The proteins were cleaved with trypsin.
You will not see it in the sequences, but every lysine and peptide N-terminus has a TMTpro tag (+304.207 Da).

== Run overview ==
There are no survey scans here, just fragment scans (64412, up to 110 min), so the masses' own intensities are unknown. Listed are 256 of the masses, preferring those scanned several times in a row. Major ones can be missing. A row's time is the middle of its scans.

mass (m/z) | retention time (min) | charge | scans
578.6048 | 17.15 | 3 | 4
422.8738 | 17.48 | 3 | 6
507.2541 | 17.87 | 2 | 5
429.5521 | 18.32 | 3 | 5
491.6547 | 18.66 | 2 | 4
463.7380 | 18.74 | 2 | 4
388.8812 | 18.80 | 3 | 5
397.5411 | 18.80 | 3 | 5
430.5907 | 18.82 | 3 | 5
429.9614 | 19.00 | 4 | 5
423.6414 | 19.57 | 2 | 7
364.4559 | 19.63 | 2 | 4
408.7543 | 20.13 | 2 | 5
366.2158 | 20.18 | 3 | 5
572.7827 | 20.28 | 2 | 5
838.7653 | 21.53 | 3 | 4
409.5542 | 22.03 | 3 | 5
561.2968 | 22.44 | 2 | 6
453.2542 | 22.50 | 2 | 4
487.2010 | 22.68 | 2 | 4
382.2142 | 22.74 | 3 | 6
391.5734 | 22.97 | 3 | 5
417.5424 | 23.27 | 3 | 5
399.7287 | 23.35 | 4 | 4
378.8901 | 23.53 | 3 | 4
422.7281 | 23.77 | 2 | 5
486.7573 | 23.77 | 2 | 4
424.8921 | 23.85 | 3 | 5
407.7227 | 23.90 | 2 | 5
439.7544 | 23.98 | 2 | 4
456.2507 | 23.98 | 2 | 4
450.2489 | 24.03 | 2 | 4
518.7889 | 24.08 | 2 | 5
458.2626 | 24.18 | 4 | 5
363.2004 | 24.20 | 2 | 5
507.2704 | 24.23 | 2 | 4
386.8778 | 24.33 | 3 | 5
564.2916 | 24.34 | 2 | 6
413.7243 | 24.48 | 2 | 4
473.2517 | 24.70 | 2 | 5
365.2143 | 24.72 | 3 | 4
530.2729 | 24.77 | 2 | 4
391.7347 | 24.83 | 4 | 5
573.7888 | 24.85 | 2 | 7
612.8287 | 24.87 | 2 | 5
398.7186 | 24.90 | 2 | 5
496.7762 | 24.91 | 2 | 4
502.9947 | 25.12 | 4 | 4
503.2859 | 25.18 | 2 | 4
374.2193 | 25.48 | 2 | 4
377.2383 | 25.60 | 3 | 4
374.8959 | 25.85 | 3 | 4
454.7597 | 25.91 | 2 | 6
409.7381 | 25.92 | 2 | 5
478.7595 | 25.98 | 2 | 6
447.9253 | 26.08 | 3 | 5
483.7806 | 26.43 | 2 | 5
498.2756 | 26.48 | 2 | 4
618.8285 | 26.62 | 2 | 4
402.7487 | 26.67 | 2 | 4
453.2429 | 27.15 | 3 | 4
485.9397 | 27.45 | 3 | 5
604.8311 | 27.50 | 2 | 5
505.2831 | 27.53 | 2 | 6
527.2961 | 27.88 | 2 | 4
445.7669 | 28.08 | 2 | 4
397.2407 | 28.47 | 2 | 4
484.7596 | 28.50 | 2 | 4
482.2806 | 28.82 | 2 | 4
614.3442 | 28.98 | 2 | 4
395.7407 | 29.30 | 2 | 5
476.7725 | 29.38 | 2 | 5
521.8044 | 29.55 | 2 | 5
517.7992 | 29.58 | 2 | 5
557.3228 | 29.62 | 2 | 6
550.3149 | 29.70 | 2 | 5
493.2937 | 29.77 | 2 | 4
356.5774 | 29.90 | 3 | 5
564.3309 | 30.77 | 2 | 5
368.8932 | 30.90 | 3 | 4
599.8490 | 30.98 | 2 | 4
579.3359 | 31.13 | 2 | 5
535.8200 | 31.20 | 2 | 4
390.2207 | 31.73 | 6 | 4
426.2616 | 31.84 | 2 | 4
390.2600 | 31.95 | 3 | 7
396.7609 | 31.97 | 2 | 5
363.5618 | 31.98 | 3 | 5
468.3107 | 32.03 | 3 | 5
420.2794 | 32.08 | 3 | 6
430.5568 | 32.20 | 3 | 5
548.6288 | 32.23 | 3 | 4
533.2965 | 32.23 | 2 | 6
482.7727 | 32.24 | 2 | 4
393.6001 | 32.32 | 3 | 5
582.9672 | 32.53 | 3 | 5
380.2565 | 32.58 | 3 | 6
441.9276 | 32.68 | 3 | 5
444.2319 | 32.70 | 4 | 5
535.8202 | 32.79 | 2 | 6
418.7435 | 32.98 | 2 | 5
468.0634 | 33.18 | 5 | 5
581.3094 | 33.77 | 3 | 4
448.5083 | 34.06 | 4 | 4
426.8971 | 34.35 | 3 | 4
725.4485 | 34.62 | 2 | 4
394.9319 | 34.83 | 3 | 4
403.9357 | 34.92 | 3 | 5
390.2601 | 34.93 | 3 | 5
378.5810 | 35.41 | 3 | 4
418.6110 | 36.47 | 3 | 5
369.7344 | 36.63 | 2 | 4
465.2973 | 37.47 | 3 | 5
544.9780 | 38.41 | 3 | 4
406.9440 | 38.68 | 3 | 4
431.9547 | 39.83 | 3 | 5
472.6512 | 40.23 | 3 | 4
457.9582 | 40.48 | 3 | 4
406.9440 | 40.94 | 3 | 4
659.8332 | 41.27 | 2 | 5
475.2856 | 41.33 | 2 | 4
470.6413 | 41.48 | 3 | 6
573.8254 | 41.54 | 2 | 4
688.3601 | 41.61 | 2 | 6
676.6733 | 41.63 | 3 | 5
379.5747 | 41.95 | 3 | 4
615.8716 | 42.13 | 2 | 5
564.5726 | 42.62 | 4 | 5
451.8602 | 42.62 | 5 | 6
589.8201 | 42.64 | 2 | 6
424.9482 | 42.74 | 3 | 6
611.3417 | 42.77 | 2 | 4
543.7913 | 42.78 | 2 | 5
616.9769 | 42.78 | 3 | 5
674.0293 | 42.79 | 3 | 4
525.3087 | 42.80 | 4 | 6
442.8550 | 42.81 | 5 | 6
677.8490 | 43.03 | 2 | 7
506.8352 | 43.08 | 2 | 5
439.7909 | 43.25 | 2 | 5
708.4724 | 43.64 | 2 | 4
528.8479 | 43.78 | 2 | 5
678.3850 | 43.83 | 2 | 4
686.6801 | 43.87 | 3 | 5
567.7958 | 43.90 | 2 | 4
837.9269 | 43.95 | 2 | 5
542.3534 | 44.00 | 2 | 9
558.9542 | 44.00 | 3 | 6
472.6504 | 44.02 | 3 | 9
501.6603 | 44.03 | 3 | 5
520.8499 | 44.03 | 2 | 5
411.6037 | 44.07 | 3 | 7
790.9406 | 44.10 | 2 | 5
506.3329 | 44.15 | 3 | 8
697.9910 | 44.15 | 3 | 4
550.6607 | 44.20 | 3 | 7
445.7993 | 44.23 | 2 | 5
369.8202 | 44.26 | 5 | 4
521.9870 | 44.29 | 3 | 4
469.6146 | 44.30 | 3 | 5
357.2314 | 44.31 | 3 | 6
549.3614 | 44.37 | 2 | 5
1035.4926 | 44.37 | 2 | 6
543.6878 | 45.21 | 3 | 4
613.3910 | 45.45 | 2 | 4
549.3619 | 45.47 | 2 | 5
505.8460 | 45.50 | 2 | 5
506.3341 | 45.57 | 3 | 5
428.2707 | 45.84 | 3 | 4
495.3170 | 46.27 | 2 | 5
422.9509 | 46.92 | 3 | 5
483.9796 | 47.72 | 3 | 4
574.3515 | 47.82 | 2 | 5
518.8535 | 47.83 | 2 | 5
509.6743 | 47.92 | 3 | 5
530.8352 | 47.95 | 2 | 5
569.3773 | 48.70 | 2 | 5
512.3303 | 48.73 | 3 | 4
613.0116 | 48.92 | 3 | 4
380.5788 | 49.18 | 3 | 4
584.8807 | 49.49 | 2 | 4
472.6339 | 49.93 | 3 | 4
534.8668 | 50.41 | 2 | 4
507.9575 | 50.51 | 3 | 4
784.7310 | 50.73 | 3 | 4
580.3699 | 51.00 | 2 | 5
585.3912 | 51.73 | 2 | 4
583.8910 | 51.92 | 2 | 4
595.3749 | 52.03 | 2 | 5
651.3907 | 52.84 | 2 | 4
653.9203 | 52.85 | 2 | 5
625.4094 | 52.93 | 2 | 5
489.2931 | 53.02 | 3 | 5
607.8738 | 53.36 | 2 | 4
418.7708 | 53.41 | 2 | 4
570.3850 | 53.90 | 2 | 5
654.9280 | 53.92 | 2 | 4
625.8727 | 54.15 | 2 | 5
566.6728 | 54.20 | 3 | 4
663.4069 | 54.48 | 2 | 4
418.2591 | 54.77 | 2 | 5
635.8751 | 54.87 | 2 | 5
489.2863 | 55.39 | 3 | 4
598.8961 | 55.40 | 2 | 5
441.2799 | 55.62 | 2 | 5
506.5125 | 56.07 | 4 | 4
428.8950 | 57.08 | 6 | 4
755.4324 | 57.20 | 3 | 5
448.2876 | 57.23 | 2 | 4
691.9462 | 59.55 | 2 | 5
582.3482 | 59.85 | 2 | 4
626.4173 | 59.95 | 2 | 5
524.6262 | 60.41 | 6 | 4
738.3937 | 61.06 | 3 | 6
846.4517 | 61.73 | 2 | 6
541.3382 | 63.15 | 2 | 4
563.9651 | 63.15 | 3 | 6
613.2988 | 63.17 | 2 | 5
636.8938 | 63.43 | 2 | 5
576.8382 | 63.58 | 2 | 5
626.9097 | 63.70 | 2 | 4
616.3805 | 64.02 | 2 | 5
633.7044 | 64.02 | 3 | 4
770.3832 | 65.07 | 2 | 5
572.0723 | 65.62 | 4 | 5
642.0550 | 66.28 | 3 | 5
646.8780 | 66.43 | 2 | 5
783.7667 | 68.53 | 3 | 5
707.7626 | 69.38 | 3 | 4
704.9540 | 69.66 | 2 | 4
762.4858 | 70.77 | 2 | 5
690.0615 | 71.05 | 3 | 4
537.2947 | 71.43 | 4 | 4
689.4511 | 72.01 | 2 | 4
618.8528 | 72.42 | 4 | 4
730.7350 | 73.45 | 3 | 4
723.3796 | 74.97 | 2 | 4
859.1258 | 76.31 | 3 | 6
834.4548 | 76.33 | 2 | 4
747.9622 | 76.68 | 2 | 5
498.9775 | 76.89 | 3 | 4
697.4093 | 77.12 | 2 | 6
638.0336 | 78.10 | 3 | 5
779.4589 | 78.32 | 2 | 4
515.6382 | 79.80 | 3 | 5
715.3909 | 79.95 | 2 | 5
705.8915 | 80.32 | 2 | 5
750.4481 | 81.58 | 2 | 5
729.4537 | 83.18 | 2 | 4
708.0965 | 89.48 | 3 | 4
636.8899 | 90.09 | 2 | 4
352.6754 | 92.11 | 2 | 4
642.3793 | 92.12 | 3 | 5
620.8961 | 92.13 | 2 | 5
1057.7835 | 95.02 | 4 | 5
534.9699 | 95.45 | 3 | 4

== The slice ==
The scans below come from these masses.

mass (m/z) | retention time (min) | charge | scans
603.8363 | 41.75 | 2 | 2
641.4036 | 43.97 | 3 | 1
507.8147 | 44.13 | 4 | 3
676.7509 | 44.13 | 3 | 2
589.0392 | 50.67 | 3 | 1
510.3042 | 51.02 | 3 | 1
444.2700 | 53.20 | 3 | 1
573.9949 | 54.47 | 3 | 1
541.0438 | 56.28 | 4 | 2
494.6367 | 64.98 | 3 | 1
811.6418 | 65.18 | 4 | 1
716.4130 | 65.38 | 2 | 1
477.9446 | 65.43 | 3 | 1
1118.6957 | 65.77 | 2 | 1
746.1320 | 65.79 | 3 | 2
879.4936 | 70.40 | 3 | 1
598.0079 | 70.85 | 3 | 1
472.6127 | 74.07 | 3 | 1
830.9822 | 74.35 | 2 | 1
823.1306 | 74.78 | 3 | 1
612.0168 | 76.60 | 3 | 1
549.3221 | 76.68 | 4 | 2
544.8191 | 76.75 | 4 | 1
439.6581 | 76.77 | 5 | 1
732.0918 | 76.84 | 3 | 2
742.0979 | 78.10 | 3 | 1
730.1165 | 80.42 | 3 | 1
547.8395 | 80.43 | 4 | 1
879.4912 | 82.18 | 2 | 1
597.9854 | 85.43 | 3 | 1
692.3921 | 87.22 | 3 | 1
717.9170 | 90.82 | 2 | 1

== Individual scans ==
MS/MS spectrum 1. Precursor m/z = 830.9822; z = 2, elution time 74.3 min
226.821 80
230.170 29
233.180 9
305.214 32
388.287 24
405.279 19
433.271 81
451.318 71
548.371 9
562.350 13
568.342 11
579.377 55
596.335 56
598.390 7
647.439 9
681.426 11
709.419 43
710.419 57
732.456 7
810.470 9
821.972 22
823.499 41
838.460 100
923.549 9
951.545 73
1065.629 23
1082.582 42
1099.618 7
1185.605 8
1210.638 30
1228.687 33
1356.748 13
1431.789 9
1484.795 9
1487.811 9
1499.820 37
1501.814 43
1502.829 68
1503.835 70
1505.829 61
Fragment matches:
* 451.318 = y1 +K
* 579.377 = y2 +Q
* 710.419 = y3 +M
* 823.499 = y4 +L
* 1065.629 = y6 +LE
* 1228.687 = y7 +Y
* 433.271 = b1 +Q
* 596.335 = b2 +Y
* 709.419 = b3 +L
* 838.460 = b4 +E
* 951.545 = b5 +L
* 1082.582 = b6 +M
* 1210.638 = b7 +Q
* 562.350 = y2-NH3
* 405.279 = a1
* 568.342 = a2
* 681.426 = a3
* 810.470 = a4
* 923.549 = a5
* 821.972 = precursor-H2O(2+)
* 305.214 = whole tag
Plausible peptides:
  QYLELMQK: near certain, 99%

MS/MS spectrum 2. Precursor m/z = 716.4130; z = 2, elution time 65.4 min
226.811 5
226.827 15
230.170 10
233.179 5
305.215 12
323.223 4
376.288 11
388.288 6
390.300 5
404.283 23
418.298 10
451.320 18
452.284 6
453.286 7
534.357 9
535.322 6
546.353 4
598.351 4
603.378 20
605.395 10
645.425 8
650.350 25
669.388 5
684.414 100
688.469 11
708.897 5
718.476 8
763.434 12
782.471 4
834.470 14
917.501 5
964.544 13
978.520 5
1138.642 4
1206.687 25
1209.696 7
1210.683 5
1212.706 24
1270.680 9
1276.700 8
Fragment matches:
* 451.320 = y1 +K
* 598.351 = y2 +M[+15.9949]
* 669.388 = y3 +A
* 782.471 = y4 +L
* 404.283 = b1 +V
* 535.322 = b2 +M
* 650.350 = b3 +D
* 763.434 = b4 +L
* 834.470 = b5 +A
* 534.357 = y2-CH4SO
* 605.395 = y3-CH4SO
* 718.476 = y4-CH4SO
* 964.544 = y6-CH4SO
* 917.501 = b6-CH4SO
* 376.288 = a1
* 684.414 = precursor-CH4SO(2+)
* 305.215 = whole tag
Plausible peptides:
  VMDLAM[+15.9949]K: near certain, 98%

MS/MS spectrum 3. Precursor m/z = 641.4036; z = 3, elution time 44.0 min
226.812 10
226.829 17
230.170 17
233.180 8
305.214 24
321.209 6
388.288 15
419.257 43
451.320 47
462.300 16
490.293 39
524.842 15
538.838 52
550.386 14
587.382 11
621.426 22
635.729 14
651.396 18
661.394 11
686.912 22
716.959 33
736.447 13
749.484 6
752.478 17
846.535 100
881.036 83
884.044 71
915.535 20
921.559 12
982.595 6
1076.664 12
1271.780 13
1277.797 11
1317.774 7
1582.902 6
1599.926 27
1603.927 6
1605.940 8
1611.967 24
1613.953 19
Fragment matches:
* 451.320 = y1 +K
* 550.386 = y2 +V
* 621.426 = y3 +A
* 749.484 = y4 +Q
* 846.535 = y5 +P
* 716.959 = y8(2+) +PGK
* 752.478 = y9(2+) +A
* 419.257 = b1 +N
* 490.293 = b2 +A
* 1076.664 = b5 +PGK
* 538.838 = b5(2+)
* 651.396 = b7(2+) +PQ
* 686.912 = b8(2+) +A
* 736.447 = b9(2+) +V
* 462.300 = a2
* 635.729 = precursor-NH3(3+)
* 587.382 = PGK internal
* 305.214 = whole tag
Plausible peptides:
  NAPGKPQAVK: near certain, 99%

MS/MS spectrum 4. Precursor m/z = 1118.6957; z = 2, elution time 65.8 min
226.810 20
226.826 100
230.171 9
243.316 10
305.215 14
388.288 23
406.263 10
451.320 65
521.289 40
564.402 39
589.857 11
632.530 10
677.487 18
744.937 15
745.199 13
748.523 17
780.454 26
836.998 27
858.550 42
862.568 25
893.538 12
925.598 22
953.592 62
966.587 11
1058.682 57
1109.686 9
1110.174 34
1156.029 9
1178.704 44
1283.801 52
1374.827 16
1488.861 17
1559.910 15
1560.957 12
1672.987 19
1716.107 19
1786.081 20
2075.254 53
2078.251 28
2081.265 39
Fragment matches:
* 451.320 = y1 +K
* 564.402 = y2 +L
* 677.487 = y3 +L
* 748.523 = y4 +A
* 862.568 = y5 +N
* 1058.682 = y7 +PV
* 1283.801 = y9 +PQ
* 1716.107 = y10 +K
* 858.550 = y10(2+)
* 406.263 = b1 +T
* 521.289 = b2 +D
* 953.592 = b3 +K
* 1178.704 = b5 +PQ
* 1374.827 = b7 +PV
* 1488.861 = b8 +N
* 744.937 = b8(2+)
* 1559.910 = b9 +A
* 780.454 = b9(2+)
* 1672.987 = b10 +L
* 836.998 = b10(2+)
* 1786.081 = b11 +L
* 893.538 = b11(2+)
* 925.598 = a3
* 1109.686 = precursor-H2O(2+)
* 1110.174 = precursor-NH3(2+)
* 305.215 = whole tag
Plausible peptides:
  TDKPQPVNALLK: near certain, 99%

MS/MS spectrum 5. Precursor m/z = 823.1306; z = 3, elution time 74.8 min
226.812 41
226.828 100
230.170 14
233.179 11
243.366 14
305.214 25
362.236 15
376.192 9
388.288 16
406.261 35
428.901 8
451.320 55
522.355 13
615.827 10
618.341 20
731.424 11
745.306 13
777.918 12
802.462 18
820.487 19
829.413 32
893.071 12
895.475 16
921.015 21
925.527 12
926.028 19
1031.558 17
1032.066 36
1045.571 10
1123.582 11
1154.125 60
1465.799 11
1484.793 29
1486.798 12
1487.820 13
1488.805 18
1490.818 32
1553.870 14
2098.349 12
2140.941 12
Fragment matches:
* 376.192 = y3 +NSR
* 829.413 = y7
* 1465.799 = y10 +GFK
* 925.527 = y14(2+)
* 1031.558 = y16(2+) +PD
* 406.261 = b1 +T
* 618.341 = b3 +PD
* 731.424 = b4 +L
* 802.462 = b5 +A
* 305.214 = whole tag
* 926.028 = y14(2+) isotope
* 1032.066 = y16(2+) isotope
Plausible peptides:
  TPDLALSGFKPLNENSR: very likely, 90%

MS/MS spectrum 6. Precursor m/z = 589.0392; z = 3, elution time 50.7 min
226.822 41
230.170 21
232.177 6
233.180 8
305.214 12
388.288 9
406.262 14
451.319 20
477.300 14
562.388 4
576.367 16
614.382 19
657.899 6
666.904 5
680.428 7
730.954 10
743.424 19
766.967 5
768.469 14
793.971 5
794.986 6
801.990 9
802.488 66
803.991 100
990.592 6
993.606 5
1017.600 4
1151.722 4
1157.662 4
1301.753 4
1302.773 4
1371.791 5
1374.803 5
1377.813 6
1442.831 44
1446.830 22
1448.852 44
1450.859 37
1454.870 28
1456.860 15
Fragment matches:
* 451.319 = y1 +K
* 614.382 = y2 +Y
* 743.424 = y3 +E
* 680.428 = y6(2+) +AIK
* 406.262 = b1 +T
* 477.300 = b2 +A
* 1151.722 = b5 +IKE
* 576.367 = b5(2+)
* 657.899 = b6(2+) +Y
* 562.388 = a3
* 305.214 = whole tag
Plausible peptides:
  TAIKEYK: near certain, 99%

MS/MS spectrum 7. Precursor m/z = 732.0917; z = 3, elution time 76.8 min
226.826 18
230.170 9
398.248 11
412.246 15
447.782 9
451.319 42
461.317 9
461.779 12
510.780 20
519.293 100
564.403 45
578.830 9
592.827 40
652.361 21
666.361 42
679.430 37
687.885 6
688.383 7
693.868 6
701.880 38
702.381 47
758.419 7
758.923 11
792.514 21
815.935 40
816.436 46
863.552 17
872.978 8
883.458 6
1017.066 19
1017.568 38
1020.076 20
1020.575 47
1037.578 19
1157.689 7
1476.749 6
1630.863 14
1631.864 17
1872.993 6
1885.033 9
Fragment matches:
* 451.319 = y1 +K
* 564.403 = y2 +L
* 679.430 = y3 +D
* 792.514 = y4 +L
* 863.552 = y5 +A
* 1157.689 = y7 +FF
* 461.317 = b1 +R
* 412.246 = b4(2+) +PQH
* 461.779 = b5(2+) +V
* 1037.578 = b6 +D
* 519.293 = b6(2+)
* 592.827 = b7(2+) +F
* 666.361 = b8(2+) +F
* 701.880 = b9(2+) +A
* 758.419 = b10(2+) +L
* 1630.863 = b11 +D
* 815.935 = b11(2+)
* 510.780 = b6-NH3(2+)
* 702.381 = b9(2+) isotope
* 758.923 = b10(2+) isotope
* 816.436 = b11(2+) isotope
* 1631.864 = b11 isotope
Plausible peptides:
  RPQHVDFFALDLK: near certain, 99%

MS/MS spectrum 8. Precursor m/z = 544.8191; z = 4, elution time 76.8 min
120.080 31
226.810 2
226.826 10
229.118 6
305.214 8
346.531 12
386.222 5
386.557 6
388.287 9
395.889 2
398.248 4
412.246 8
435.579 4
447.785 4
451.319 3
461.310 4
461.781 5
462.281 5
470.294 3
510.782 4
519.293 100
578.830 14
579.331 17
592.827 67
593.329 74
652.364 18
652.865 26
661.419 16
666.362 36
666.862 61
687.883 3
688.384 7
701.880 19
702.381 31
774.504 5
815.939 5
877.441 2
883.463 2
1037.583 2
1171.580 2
Against scan 7, this peptide measures about 18.01 Da lighter. Shared peaks include scan 7's b4(2+), b5(2+), b6, b6(2+), b7(2+), b8(2+), b9(2+) and y1. Moved by the same mass: scan 7's y3 to 661.419, y4 to 774.504.
Fragment matches:
* 451.319 = y1 +K
* 661.419 = y3 +D[-18.0106]L
* 774.504 = y4 +L
* 461.310 = b1 +R
* 412.246 = b4(2+) +PQH
* 461.781 = b5(2+) +V
* 1037.583 = b6 +D
* 519.293 = b6(2+)
* 346.531 = b6(3+)
* 592.827 = b7(2+) +F
* 666.362 = b8(2+) +F
* 701.880 = b9(2+) +A
* 510.782 = b6-NH3(2+)
* 120.080 = imm. F
* 305.214 = whole tag
* 462.281 = b5(2+) isotope
* 593.329 = b7(2+) isotope
* 702.381 = b9(2+) isotope
Plausible peptides:
  RPQHVDFFALD[-18.0106]LK: likely, 75%

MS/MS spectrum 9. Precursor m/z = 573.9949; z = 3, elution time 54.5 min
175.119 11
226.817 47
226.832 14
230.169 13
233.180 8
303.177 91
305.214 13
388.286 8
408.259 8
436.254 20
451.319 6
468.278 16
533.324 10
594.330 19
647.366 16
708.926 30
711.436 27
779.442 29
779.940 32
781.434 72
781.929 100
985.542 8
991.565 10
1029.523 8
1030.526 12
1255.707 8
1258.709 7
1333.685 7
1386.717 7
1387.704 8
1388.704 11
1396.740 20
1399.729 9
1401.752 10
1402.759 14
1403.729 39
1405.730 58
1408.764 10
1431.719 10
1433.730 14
Fragment matches:
* 175.119 = y1 +R
* 594.330 = y7(2+)
* 533.324 = b2 +LD
* 647.366 = b3 +N
* 305.214 = whole tag
Plausible peptides:
  LDNMATKYR: very likely, 90%

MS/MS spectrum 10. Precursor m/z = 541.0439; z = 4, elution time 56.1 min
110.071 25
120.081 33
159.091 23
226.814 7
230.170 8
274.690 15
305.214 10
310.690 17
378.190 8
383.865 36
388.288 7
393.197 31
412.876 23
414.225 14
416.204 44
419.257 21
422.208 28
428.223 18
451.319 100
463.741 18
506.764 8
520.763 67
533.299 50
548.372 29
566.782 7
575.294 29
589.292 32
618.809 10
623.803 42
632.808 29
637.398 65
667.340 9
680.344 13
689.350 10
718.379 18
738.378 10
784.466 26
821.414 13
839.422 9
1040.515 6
Fragment matches:
* 451.319 = y1 +K
* 637.398 = y2 +W
* 784.466 = y3 +F
* 419.257 = b1 +N
* 533.299 = b2 +N
* 718.379 = b5 +AGG
* 428.223 = b6(2+) +H
* 463.741 = b7(2+) +A
* 1040.515 = b8 +N
* 520.763 = b8(2+)
* 589.292 = b9(2+) +H
* 393.197 = b9(3+)
* 632.808 = b10(2+) +S
* 422.208 = b10(3+)
* 689.350 = b11(2+) +L
* 310.690 = y2-NH3(2+)
* 623.803 = b10-H2O(2+)
* 680.344 = b11-H2O(2+)
* 110.071 = imm. H
* 120.081 = imm. F
* 159.091 = imm. W
* 305.214 = whole tag
Plausible peptides:
  NNAGGHANHSLFWK: near certain, 99%

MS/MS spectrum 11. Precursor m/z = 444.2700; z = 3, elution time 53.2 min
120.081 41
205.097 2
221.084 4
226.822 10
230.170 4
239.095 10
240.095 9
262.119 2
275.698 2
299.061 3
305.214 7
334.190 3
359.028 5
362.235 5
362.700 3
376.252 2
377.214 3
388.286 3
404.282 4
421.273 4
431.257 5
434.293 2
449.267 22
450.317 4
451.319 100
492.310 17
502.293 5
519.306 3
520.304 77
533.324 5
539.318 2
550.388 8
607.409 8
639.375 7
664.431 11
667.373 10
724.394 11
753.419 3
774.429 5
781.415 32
Fragment matches:
* 451.319 = y1 +K
* 550.388 = y2 +V
* 275.698 = y2(2+)
* 607.409 = y3 +G
* 664.431 = y4 +G
* 362.235 = b1 +G
* 449.267 = b2 +S
* 520.304 = b3 +A
* 667.373 = b4 +F
* 724.394 = b5 +G
* 781.415 = b6 +G
* 434.293 = y1-NH3
* 431.257 = b2-H2O
* 502.293 = b3-H2O
* 421.273 = a2
* 492.310 = a3
* 639.375 = a4
* 753.419 = a6
* 205.097 = FG internal
* 262.119 = FGG internal
* 120.081 = imm. F
* 305.214 = whole tag
Plausible peptides:
  GSAFGGVK: near certain, 99%

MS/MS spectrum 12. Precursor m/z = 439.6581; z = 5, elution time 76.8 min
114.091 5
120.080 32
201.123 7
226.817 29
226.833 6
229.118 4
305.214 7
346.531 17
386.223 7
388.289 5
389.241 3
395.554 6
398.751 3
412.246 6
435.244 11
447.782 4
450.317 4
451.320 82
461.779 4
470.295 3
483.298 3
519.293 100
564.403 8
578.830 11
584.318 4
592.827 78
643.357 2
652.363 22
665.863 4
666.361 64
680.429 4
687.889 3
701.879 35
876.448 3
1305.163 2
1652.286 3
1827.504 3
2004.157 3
The same neutral mass as scan 7, in a different charge state and at about the same time. The peaks in common include scan 7's b4(2+), b5(2+), b6(2+), b7(2+), b8(2+), b9(2+), y1 and y2.
Fragment matches:
* 451.320 = y1 +K
* 564.403 = y2 +L
* 412.246 = b4(2+)
* 461.779 = b5(2+) +V
* 519.293 = b6(2+) +D
* 346.531 = b6(3+)
* 592.827 = b7(2+) +F
* 395.554 = b7(3+)
* 666.361 = b8(2+) +F
* 701.879 = b9(2+) +A
* 584.318 = b7-NH3(2+)
* 201.123 = LD-CO internal
* 229.118 = LD internal
* 120.080 = imm. F
* 305.214 = whole tag
Plausible peptides:
  RPQHVDFFALDLK: near certain, 99%

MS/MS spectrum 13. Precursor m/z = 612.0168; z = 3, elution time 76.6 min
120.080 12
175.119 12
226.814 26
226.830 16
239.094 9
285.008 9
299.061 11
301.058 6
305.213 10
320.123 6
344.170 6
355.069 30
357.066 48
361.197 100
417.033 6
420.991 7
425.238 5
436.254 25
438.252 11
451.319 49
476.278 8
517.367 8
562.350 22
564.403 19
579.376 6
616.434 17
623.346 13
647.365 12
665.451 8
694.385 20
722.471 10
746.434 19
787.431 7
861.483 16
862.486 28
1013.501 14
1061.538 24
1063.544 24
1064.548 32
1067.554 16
Fragment matches:
* 451.319 = y1 +K
* 564.403 = y2 +I
* 665.451 = y3 +T
* 722.471 = y4 +G
* 476.278 = b2 +GN
* 623.346 = b3 +F
* 694.385 = b4 +A
* 1013.501 = b7 +FGD
* 320.123 = FGD internal
* 120.080 = imm. F
* 305.213 = whole tag
Plausible peptides:
  GNFAFGDVGTIK: near certain, 99%

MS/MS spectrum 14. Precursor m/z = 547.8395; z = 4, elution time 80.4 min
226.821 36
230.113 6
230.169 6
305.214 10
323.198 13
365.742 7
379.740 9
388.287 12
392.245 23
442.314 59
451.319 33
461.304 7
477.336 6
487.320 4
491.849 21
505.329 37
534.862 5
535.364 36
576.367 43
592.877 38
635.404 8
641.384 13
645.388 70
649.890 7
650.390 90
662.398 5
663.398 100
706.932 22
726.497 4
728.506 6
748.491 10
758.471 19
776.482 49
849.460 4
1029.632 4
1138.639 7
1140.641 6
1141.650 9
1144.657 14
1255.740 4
Fragment matches:
* 451.319 = y1 +K
* 442.314 = y2(2+) +K
* 491.849 = y3(2+) +V
* 535.364 = y4(2+) +S
* 592.877 = y5(2+) +D
* 650.390 = y6(2+) +D
* 706.932 = y7(2+) +I
* 392.245 = b1 +S
* 505.329 = b2 +I
* 576.367 = b3 +A
* 663.398 = b4 +S
* 776.482 = b5 +L
* 641.384 = y6-H2O(2+)
* 487.320 = b2-H2O
* 645.388 = b4-H2O
* 758.471 = b5-H2O
* 477.336 = a2
* 635.404 = a4
* 748.491 = a5
* 305.214 = whole tag
Plausible peptides:
  SIASLIDDSVKK: near certain, 99%

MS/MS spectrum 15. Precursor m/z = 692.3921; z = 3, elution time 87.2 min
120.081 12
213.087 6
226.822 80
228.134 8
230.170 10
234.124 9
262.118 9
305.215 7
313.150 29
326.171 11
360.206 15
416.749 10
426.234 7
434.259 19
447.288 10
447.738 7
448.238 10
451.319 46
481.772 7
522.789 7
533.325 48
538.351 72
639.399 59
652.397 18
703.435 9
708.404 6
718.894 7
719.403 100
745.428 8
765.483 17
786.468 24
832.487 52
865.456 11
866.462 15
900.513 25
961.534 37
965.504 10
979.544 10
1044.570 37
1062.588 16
Fragment matches:
* 451.319 = y1 +K
* 538.351 = y2 +S
* 639.399 = y3 +T
* 786.468 = y4 +F
* 900.513 = y5 +N
* 434.259 = b1 +E
* 533.325 = b2 +V
* 719.403 = b3 +W
* 832.487 = b4 +L
* 961.534 = b5 +E
* 1062.588 = b6 +T
* 1044.570 = b6-H2O
* 228.134 = IN internal
* 234.124 = NF-CO internal
* 262.118 = NF internal
* 120.081 = imm. F
* 305.215 = whole tag
Plausible peptides:
  EVWLETINFTSK: near certain, 99%

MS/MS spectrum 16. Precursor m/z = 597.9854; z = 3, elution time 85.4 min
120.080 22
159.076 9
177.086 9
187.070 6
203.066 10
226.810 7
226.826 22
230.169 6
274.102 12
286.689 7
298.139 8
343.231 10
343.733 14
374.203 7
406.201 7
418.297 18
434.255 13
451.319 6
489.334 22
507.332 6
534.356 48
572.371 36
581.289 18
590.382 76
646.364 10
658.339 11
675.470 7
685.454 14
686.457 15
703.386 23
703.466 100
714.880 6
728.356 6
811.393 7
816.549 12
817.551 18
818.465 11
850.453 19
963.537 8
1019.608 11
Fragment matches:
* 646.364 = y5
* 703.386 = y6 +G
* 850.453 = y7 +F
* 963.537 = y8 +L
* 434.255 = b1 +E
* 581.289 = b2 +M[+15.9949]
* 728.356 = b3 +F
* 811.393 = b4-H2O
* 120.080 = imm. F
Plausible peptides:
  EM[+15.9949]FTLFGPQFVR: near certain, 99%

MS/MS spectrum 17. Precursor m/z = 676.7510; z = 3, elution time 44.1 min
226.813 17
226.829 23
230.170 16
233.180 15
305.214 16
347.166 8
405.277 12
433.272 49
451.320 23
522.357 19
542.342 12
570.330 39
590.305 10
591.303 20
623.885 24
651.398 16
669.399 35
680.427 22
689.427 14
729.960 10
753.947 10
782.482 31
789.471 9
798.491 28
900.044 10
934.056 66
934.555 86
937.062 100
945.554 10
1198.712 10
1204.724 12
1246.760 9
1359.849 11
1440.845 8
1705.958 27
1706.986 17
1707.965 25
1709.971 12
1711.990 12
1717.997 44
Fragment matches:
* 451.320 = y1 +K
* 522.357 = y2 +A
* 651.398 = y3 +E
* 1246.760 = y5 +YK
* 623.885 = y5(2+)
* 1359.849 = y6 +I
* 680.427 = y6(2+)
* 729.960 = y7(2+) +V
* 798.491 = y8(2+) +H
* 433.272 = b1 +Q
* 570.330 = b2 +H
* 669.399 = b3 +V
* 782.482 = b4 +I
* 945.554 = b5 +Y
* 689.427 = b6(2+) +K
* 753.947 = b7(2+) +E
* 789.471 = b8(2+) +A
* 405.277 = a1
* 305.214 = whole tag
Plausible peptides:
  QHVIYKEAK: near certain, 99%

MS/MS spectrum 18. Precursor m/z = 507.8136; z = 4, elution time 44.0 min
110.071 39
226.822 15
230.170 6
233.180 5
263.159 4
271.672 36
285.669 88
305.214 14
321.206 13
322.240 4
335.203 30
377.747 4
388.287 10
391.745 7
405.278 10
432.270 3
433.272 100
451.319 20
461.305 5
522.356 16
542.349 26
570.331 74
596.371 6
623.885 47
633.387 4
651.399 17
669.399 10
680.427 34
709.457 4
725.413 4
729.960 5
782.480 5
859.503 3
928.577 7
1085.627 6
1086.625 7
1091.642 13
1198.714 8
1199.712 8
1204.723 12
Same neutral mass as scan 17, at another charge and at about the same time. Recurring here: scan 17's b3, b4, y1, y2, y3, y5(2+), y6(2+) and y7(2+).
Fragment matches:
* 451.319 = y1 +K
* 522.356 = y2 +A
* 651.399 = y3 +E
* 542.349 = y4(2+) +K
* 623.885 = y5(2+) +Y
* 680.427 = y6(2+) +I
* 729.960 = y7(2+) +V
* 433.272 = b1 +Q
* 570.331 = b2 +H
* 285.669 = b2(2+)
* 669.399 = b3 +V
* 335.203 = b3(2+)
* 782.480 = b4 +I
* 391.745 = b4(2+)
* 633.387 = y3-H2O
* 405.278 = a1
* 596.371 = YK internal
* 709.457 = IYK internal
* 725.413 = YKE internal
* 110.071 = imm. H
* 305.214 = whole tag
Plausible peptides:
  QHVIYKEAK: near certain, 99%

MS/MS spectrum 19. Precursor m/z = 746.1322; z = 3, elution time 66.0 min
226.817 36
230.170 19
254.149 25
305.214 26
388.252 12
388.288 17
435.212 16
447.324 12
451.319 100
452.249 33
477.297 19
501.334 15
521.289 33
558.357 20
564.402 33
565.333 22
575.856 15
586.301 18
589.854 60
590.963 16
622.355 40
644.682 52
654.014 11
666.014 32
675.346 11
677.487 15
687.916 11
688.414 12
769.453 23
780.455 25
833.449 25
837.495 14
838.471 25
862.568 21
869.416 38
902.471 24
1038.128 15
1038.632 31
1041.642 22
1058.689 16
Same neutral mass as scan 4, in a different charge state and at about the same time. Recurring here: scan 4's b2, b9(2+), y1, y2, y3, y5 and y7.
Fragment matches:
* 451.319 = y1 +K
* 564.402 = y2 +L
* 677.487 = y3 +L
* 862.568 = y5 +NA
* 1058.689 = y7 +PV
* 521.289 = b2 +TD
* 477.297 = b3(2+) +K
* 589.854 = b5(2+) +PQ
* 687.916 = b7(2+) +PV
* 780.455 = b9(2+) +NA
* 305.214 = whole tag
* 688.414 = b7(2+) isotope
Plausible peptides:
  TDKPQPVNALLK: near certain, 99%

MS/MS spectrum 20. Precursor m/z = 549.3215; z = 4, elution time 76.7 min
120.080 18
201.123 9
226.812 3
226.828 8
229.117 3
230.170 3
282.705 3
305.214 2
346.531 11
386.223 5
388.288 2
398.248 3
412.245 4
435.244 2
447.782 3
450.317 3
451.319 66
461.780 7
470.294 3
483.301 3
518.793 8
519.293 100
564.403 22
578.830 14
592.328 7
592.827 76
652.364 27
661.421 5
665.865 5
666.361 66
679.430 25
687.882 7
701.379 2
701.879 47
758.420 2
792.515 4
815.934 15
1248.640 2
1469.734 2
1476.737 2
The same neutral mass as scan 12, at another charge and at about the same time. The peaks in common include that scan's b5(2+), b6(2+), b6(3+), b7(2+), b8(2+), b9(2+), y1 and y2.
Fragment matches:
* 451.319 = y1 +K
* 564.403 = y2 +L
* 282.705 = y2(2+)
* 679.430 = y3 +D
* 792.515 = y4 +L
* 412.245 = b4(2+)
* 461.780 = b5(2+) +V
* 519.293 = b6(2+) +D
* 346.531 = b6(3+)
* 592.827 = b7(2+) +F
* 666.361 = b8(2+) +F
* 701.879 = b9(2+) +A
* 758.420 = b10(2+) +L
* 815.934 = b11(2+) +D
* 661.421 = y3-H2O
* 201.123 = LD-CO internal
* 229.117 = LD internal
* 120.080 = imm. F
* 305.214 = whole tag
Plausible peptides:
  RPQHVDFFALDLK: near certain, 99%

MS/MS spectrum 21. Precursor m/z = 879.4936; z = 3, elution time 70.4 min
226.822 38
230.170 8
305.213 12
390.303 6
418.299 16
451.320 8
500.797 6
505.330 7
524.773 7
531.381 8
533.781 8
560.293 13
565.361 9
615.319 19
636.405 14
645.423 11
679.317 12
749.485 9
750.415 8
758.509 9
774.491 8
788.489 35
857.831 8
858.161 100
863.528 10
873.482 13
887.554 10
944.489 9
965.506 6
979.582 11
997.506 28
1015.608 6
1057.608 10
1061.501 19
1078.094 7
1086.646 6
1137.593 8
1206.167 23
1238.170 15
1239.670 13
Fragment matches:
* 679.317 = y6
* 1061.501 = y10
* 418.299 = b1 +L
* 531.381 = b2 +L
* 645.423 = b3 +N
* 758.509 = b4 +L
* 887.554 = b5 +E
* 1015.608 = b6 +Q
* 1086.646 = b7 +A
* 788.489 = b9(2+) +GK
* 979.582 = b13(2+)
* 615.319 = y6-CH4SO
* 997.506 = y10-CH4SO
* 390.303 = a1
* 858.161 = precursor-CH4SO(3+)
* 873.482 = precursor-H2O(3+)
* 305.213 = whole tag
Plausible peptides:
  LLNLEQAGKPVADAASM[+15.9949]QR: near certain, 99%

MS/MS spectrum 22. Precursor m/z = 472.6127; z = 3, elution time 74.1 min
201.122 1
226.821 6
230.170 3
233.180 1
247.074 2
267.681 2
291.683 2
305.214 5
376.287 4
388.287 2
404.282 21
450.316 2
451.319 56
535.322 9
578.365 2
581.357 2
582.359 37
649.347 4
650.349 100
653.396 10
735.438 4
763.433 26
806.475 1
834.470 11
Compared with scan 2, the neutral mass is about 16.00 Da lighter. The peaks in common include scan 2's b1, b2, b3, b4, b5 and y1. Moved by the same mass: scan 2's y2 to 582.359, y3 to 653.396.
Fragment matches:
* 451.319 = y1 +K
* 582.359 = y2 +M
* 291.683 = y2(2+)
* 653.396 = y3 +A
* 404.282 = b1 +V
* 535.322 = b2 +M
* 650.349 = b3 +D
* 763.433 = b4 +L
* 834.470 = b5 +A
* 376.287 = a1
* 735.438 = a4
* 806.475 = a5
* 247.074 = MD internal
* 305.214 = whole tag
Plausible peptides:
  VMDLAMK: near certain, 99%

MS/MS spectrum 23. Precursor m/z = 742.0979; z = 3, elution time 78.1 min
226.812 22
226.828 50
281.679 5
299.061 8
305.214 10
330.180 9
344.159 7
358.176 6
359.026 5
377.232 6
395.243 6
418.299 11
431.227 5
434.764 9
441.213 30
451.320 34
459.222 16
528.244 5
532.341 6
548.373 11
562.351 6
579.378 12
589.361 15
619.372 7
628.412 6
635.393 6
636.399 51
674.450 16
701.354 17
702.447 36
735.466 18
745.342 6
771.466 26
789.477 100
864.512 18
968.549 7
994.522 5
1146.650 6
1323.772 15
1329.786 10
Fragment matches:
* 451.320 = y1 +K
* 579.378 = y2 +Q
* 636.399 = y3 +G
* 735.466 = y4 +V
* 864.512 = y5 +E
* 418.299 = b1 +L
* 532.341 = b2 +N
* 589.361 = b3 +G
* 702.447 = b4 +I
* 789.477 = b5 +S
* 1146.650 = b8 +PPY
* 562.351 = y2-NH3
* 281.679 = y2-NH3(2+)
* 619.372 = y3-NH3
* 771.466 = b5-H2O
* 674.450 = a4
* 358.176 = PPY internal
* 459.222 = PPYT internal
* 701.354 = PPYTIE internal
* 305.214 = whole tag
Plausible peptides:
  LNGISPPYTIEVGQK: near certain, 99%

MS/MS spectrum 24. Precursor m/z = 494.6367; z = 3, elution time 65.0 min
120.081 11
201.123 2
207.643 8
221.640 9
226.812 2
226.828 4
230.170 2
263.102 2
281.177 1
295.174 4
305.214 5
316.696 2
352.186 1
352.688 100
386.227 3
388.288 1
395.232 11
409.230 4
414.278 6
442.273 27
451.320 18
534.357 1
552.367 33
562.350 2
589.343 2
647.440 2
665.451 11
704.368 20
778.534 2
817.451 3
Fragment matches:
* 451.320 = y1 +K
* 552.367 = y2 +T
* 665.451 = y3 +L
* 778.534 = y4 +I
* 442.273 = b1 +H
* 221.640 = b1(2+)
* 589.343 = b2 +F
* 295.174 = b2(2+)
* 704.368 = b3 +D
* 352.688 = b3(2+)
* 817.451 = b4 +I
* 409.230 = b4(2+)
* 534.357 = y2-H2O
* 647.440 = y3-H2O
* 414.278 = a1
* 263.102 = FD internal
* 120.081 = imm. F
* 305.214 = whole tag
Plausible peptides:
  HFDILTK: toss-up, 50%
  HFDLLTK: toss-up, 50%
The sequence fits with Ile and with Leu.

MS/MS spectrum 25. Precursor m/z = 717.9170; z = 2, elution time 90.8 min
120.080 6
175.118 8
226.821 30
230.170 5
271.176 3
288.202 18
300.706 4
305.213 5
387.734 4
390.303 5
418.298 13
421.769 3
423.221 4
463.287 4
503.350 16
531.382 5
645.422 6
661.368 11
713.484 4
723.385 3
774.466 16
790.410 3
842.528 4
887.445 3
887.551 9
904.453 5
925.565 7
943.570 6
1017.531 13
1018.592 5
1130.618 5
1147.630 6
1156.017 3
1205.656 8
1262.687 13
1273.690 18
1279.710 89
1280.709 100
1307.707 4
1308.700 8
Fragment matches:
* 175.118 = y1 +R
* 288.202 = y2 +L
* 661.368 = y5 +LME
* 790.410 = y6 +E
* 904.453 = y7 +N
* 1017.531 = y8 +L
* 418.298 = b1 +L
* 531.382 = b2 +L
* 645.422 = b3 +N
* 774.466 = b4 +E
* 887.551 = b5 +L
* 1018.592 = b6 +M
* 1147.630 = b7 +E
* 271.176 = y2-NH3
* 390.303 = a1
* 305.213 = whole tag
Plausible peptides:
  LLNELMELR: near certain, 99%

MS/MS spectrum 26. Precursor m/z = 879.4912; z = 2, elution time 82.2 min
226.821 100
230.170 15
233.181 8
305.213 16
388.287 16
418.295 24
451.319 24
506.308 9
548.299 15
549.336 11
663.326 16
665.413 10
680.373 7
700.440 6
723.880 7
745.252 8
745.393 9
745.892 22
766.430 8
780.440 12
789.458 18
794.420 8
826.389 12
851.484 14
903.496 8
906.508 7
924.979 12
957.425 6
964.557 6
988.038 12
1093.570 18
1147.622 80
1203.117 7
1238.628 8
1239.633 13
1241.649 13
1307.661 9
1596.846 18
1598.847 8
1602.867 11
Fragment matches:
* 451.319 = y1 +K
* 665.413 = y3 +VD
* 780.440 = y4 +D
* 851.484 = y5 +A
* 964.557 = y6 +L
* 418.295 = b1 +L
* 549.336 = b2 +M
* 680.373 = b3 +M
* 794.420 = b4 +N
* 1093.570 = b7 +LAD
* 1307.661 = b9 +VD
* 766.430 = a4
* 305.213 = whole tag
Plausible peptides:
  LMMNLADVDK: near certain, 99%
Probably co-isolated: GADDYMTKPFNPSVFIAR/3 at m/z 879.80, with y4 506.308, b3 548.299, b4 663.326, y7 789.458, b5 826.389, y8 903.496, b6 957.425, y10 1147.622

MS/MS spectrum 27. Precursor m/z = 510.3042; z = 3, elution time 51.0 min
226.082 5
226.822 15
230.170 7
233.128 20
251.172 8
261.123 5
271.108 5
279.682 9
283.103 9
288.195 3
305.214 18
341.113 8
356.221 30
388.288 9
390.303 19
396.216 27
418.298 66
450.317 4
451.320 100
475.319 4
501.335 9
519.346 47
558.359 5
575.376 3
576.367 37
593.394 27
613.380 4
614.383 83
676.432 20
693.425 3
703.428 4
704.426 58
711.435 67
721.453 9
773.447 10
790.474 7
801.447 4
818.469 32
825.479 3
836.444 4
Fragment matches:
* 451.320 = y1 +K
* 614.383 = y2 +Y
* 711.435 = y3 +P
* 356.221 = y3(2+)
* 825.479 = y4 +N
* 418.298 = b1 +I
* 519.346 = b2 +T
* 576.367 = b3 +G
* 704.426 = b4 +Q
* 818.469 = b5 +N
* 693.425 = y3-H2O
* 501.335 = b2-H2O
* 558.359 = b3-H2O
* 801.447 = b5-NH3
* 390.303 = a1
* 676.432 = a4
* 790.474 = a5
* 233.128 = PY-CO internal
* 261.123 = PY internal
* 305.214 = whole tag
Plausible peptides:
  ITGQNPYK: near certain, 99%

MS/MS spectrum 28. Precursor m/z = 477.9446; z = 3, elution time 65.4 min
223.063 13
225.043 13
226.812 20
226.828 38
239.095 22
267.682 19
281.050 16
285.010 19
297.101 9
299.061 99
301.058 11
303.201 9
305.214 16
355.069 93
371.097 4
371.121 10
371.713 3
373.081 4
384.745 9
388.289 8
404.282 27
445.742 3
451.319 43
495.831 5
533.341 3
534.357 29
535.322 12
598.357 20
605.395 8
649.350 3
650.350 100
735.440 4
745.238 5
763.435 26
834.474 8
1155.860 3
Same neutral mass as scan 2, at another charge and at about the same time. Recurring here: that scan's b1, b2, b3, b4, b5, y1 and y2.
Fragment matches:
* 451.319 = y1 +K
* 598.357 = y2 +M[+15.9949]
* 404.282 = b1 +V
* 535.322 = b2 +M
* 650.350 = b3 +D
* 763.435 = b4 +L
* 834.474 = b5 +A
* 534.357 = y2-CH4SO
* 605.395 = y3-CH4SO
* 735.440 = a4
* 305.214 = whole tag
Plausible peptides:
  VMDLAM[+15.9949]K: near certain, 99%

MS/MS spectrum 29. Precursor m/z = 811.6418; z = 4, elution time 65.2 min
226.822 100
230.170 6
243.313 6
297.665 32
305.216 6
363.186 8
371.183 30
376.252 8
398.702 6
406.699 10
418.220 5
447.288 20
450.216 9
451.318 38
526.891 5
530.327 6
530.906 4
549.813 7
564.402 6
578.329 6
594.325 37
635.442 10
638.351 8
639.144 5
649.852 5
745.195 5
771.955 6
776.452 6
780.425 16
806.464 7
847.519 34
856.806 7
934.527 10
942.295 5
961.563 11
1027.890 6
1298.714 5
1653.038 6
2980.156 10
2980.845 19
Fragment matches:
* 451.318 = y1 +K
* 564.402 = y2 +I
* 635.442 = y3 +A
* 847.519 = y5 +PD
* 961.563 = y6 +N
* 549.813 = y7(2+) +H
* 1298.714 = y9 +AE
* 649.852 = y9(2+)
* 376.252 = b1 +A
* 447.288 = b2 +A
* 594.325 = b3 +M[+15.9949]
* 530.327 = b3-CH4SO
* 305.216 = whole tag
Plausible peptides:
  AAM[+15.9949]M[+15.9949]ASSEGGMDIEEVAEHNPDAIK: likely, 80%
  AAM[+15.9949]MASSEGGM[+15.9949]DIEEVAEHNPDAIK: long shot, 10%
The peaks do not settle the modification site.

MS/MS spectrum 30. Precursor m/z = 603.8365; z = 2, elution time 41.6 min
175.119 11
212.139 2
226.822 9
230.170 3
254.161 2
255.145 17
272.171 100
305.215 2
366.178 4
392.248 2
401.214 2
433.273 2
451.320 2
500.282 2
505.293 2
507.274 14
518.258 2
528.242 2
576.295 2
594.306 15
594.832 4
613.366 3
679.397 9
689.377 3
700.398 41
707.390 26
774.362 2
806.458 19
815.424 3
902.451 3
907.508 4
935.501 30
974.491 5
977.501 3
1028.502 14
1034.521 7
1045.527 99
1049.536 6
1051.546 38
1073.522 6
Fragment matches:
* 175.119 = y1 +R
* 272.171 = y2 +P
* 401.214 = y3 +Q[+0.9840]
* 500.282 = y4 +V
* 613.366 = y5 +I
* 700.398 = y6 +S
* 815.424 = y7 +D
* 392.248 = b1 +S
* 507.274 = b2 +D
* 594.306 = b3 +S
* 707.390 = b4 +I
* 806.458 = b5 +V
* 935.501 = b6 +Q[+0.9840]
* 254.161 = y2-H2O
* 255.145 = y2-NH3
* 576.295 = b3-H2O
* 689.377 = b4-H2O
* 679.397 = a4
* 907.508 = a6
* 594.832 = precursor-H2O(2+)
* 305.215 = whole tag
Plausible peptides:
  SDSIVQ[+0.9840]PR: near certain, 99%

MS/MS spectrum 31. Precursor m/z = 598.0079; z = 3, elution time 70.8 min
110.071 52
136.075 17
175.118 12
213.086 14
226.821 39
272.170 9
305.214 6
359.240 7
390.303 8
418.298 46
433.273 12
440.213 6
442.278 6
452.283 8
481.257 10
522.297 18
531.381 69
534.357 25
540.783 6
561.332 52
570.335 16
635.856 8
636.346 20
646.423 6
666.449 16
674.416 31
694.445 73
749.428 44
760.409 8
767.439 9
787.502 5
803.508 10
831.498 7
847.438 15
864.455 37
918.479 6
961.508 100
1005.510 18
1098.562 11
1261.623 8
Fragment matches:
* 175.118 = y1 +R
* 359.240 = y3 +AL
* 522.297 = y4 +Y
* 636.346 = y5 +N
* 749.428 = y6 +I
* 864.455 = y7 +D
* 961.508 = y8 +P
* 481.257 = y8(2+)
* 1098.562 = y9 +H
* 1261.623 = y10 +Y
* 418.298 = b1 +L
* 531.381 = b2 +I
* 694.445 = b3 +Y
* 831.498 = b4 +H
* 635.856 = b8(2+)
* 540.783 = y9-H2O(2+)
* 390.303 = a1
* 666.449 = a3
* 803.508 = a4
* 213.086 = PD internal
* 440.213 = PDIN internal
* 110.071 = imm. H
* 136.075 = imm. Y
* 305.214 = whole tag
Plausible peptides:
  LIYHPDINYALR: near certain, 99%

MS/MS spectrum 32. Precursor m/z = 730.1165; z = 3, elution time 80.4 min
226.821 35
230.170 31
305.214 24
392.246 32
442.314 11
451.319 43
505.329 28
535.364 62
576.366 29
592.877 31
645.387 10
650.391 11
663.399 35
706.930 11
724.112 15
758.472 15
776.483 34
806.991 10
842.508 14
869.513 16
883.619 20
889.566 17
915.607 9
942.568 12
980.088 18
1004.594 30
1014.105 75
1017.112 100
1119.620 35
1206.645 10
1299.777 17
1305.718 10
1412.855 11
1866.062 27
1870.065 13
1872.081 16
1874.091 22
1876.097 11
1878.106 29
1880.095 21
The same neutral mass as scan 14, at another charge and at about the same time. The peaks in common include that scan's b4, b5, y1, y2(2+), y4(2+), y5(2+), y6(2+) and y7(2+).
Fragment matches:
* 451.319 = y1 +K
* 883.619 = y2 +K
* 442.314 = y2(2+)
* 535.364 = y4(2+) +SV
* 592.877 = y5(2+) +D
* 1299.777 = y6 +D
* 650.391 = y6(2+)
* 1412.855 = y7 +I
* 706.930 = y7(2+)
* 806.991 = y9(2+) +SL
* 842.508 = y10(2+) +A
* 392.246 = b1 +S
* 505.329 = b2 +I
* 576.366 = b3 +A
* 663.399 = b4 +S
* 776.483 = b5 +L
* 889.566 = b6 +I
* 1004.594 = b7 +D
* 1119.620 = b8 +D
* 1206.645 = b9 +S
* 1305.718 = b10 +V
* 869.513 = b11(2+) +K
* 645.387 = b4-H2O
* 758.472 = b5-H2O
* 724.112 = precursor-H2O(3+)
* 305.214 = whole tag
Plausible peptides:
  SIASLIDDSVKK: near certain, 99%

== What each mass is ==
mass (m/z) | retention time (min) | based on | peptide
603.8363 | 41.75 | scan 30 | SDSIVQ[+0.9840]PR
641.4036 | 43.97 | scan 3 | NAPGKPQAVK
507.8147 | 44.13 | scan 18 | QHVIYKEAK
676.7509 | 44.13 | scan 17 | QHVIYKEAK
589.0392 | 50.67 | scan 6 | TAIKEYK
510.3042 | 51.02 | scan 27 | ITGQNPYK
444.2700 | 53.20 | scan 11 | GSAFGGVK
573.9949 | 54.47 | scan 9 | LDNMATKYR
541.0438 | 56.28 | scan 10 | NNAGGHANHSLFWK
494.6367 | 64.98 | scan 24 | HFDILTK (I or L uncertain)
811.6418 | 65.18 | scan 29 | AAM[+15.9949]M[+15.9949]ASSEGGMDIEEVAEHNPDAIK (site uncertain)
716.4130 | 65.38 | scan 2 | VMDLAM[+15.9949]K
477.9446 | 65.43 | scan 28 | VMDLAM[+15.9949]K
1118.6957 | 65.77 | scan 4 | TDKPQPVNALLK
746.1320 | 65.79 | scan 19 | TDKPQPVNALLK
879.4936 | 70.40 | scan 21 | LLNLEQAGKPVADAASM[+15.9949]QR
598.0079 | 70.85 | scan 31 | LIYHPDINYALR
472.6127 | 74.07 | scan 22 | VMDLAMK
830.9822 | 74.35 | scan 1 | QYLELMQK
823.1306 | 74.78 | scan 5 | TPDLALSGFKPLNENSR
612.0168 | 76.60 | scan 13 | GNFAFGDVGTIK
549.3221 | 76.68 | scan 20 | RPQHVDFFALDLK
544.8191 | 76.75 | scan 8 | RPQHVDFFALD[-18.0106]LK (uncertain)
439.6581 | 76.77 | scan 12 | RPQHVDFFALDLK
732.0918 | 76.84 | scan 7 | RPQHVDFFALDLK
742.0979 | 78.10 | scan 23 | LNGISPPYTIEVGQK
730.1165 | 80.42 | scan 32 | SIASLIDDSVKK
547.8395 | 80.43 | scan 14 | SIASLIDDSVKK
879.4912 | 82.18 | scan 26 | LMMNLADVDK
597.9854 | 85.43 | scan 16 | EM[+15.9949]FTLFGPQFVR
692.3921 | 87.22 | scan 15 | EVWLETINFTSK
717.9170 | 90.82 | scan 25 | LLNELMELR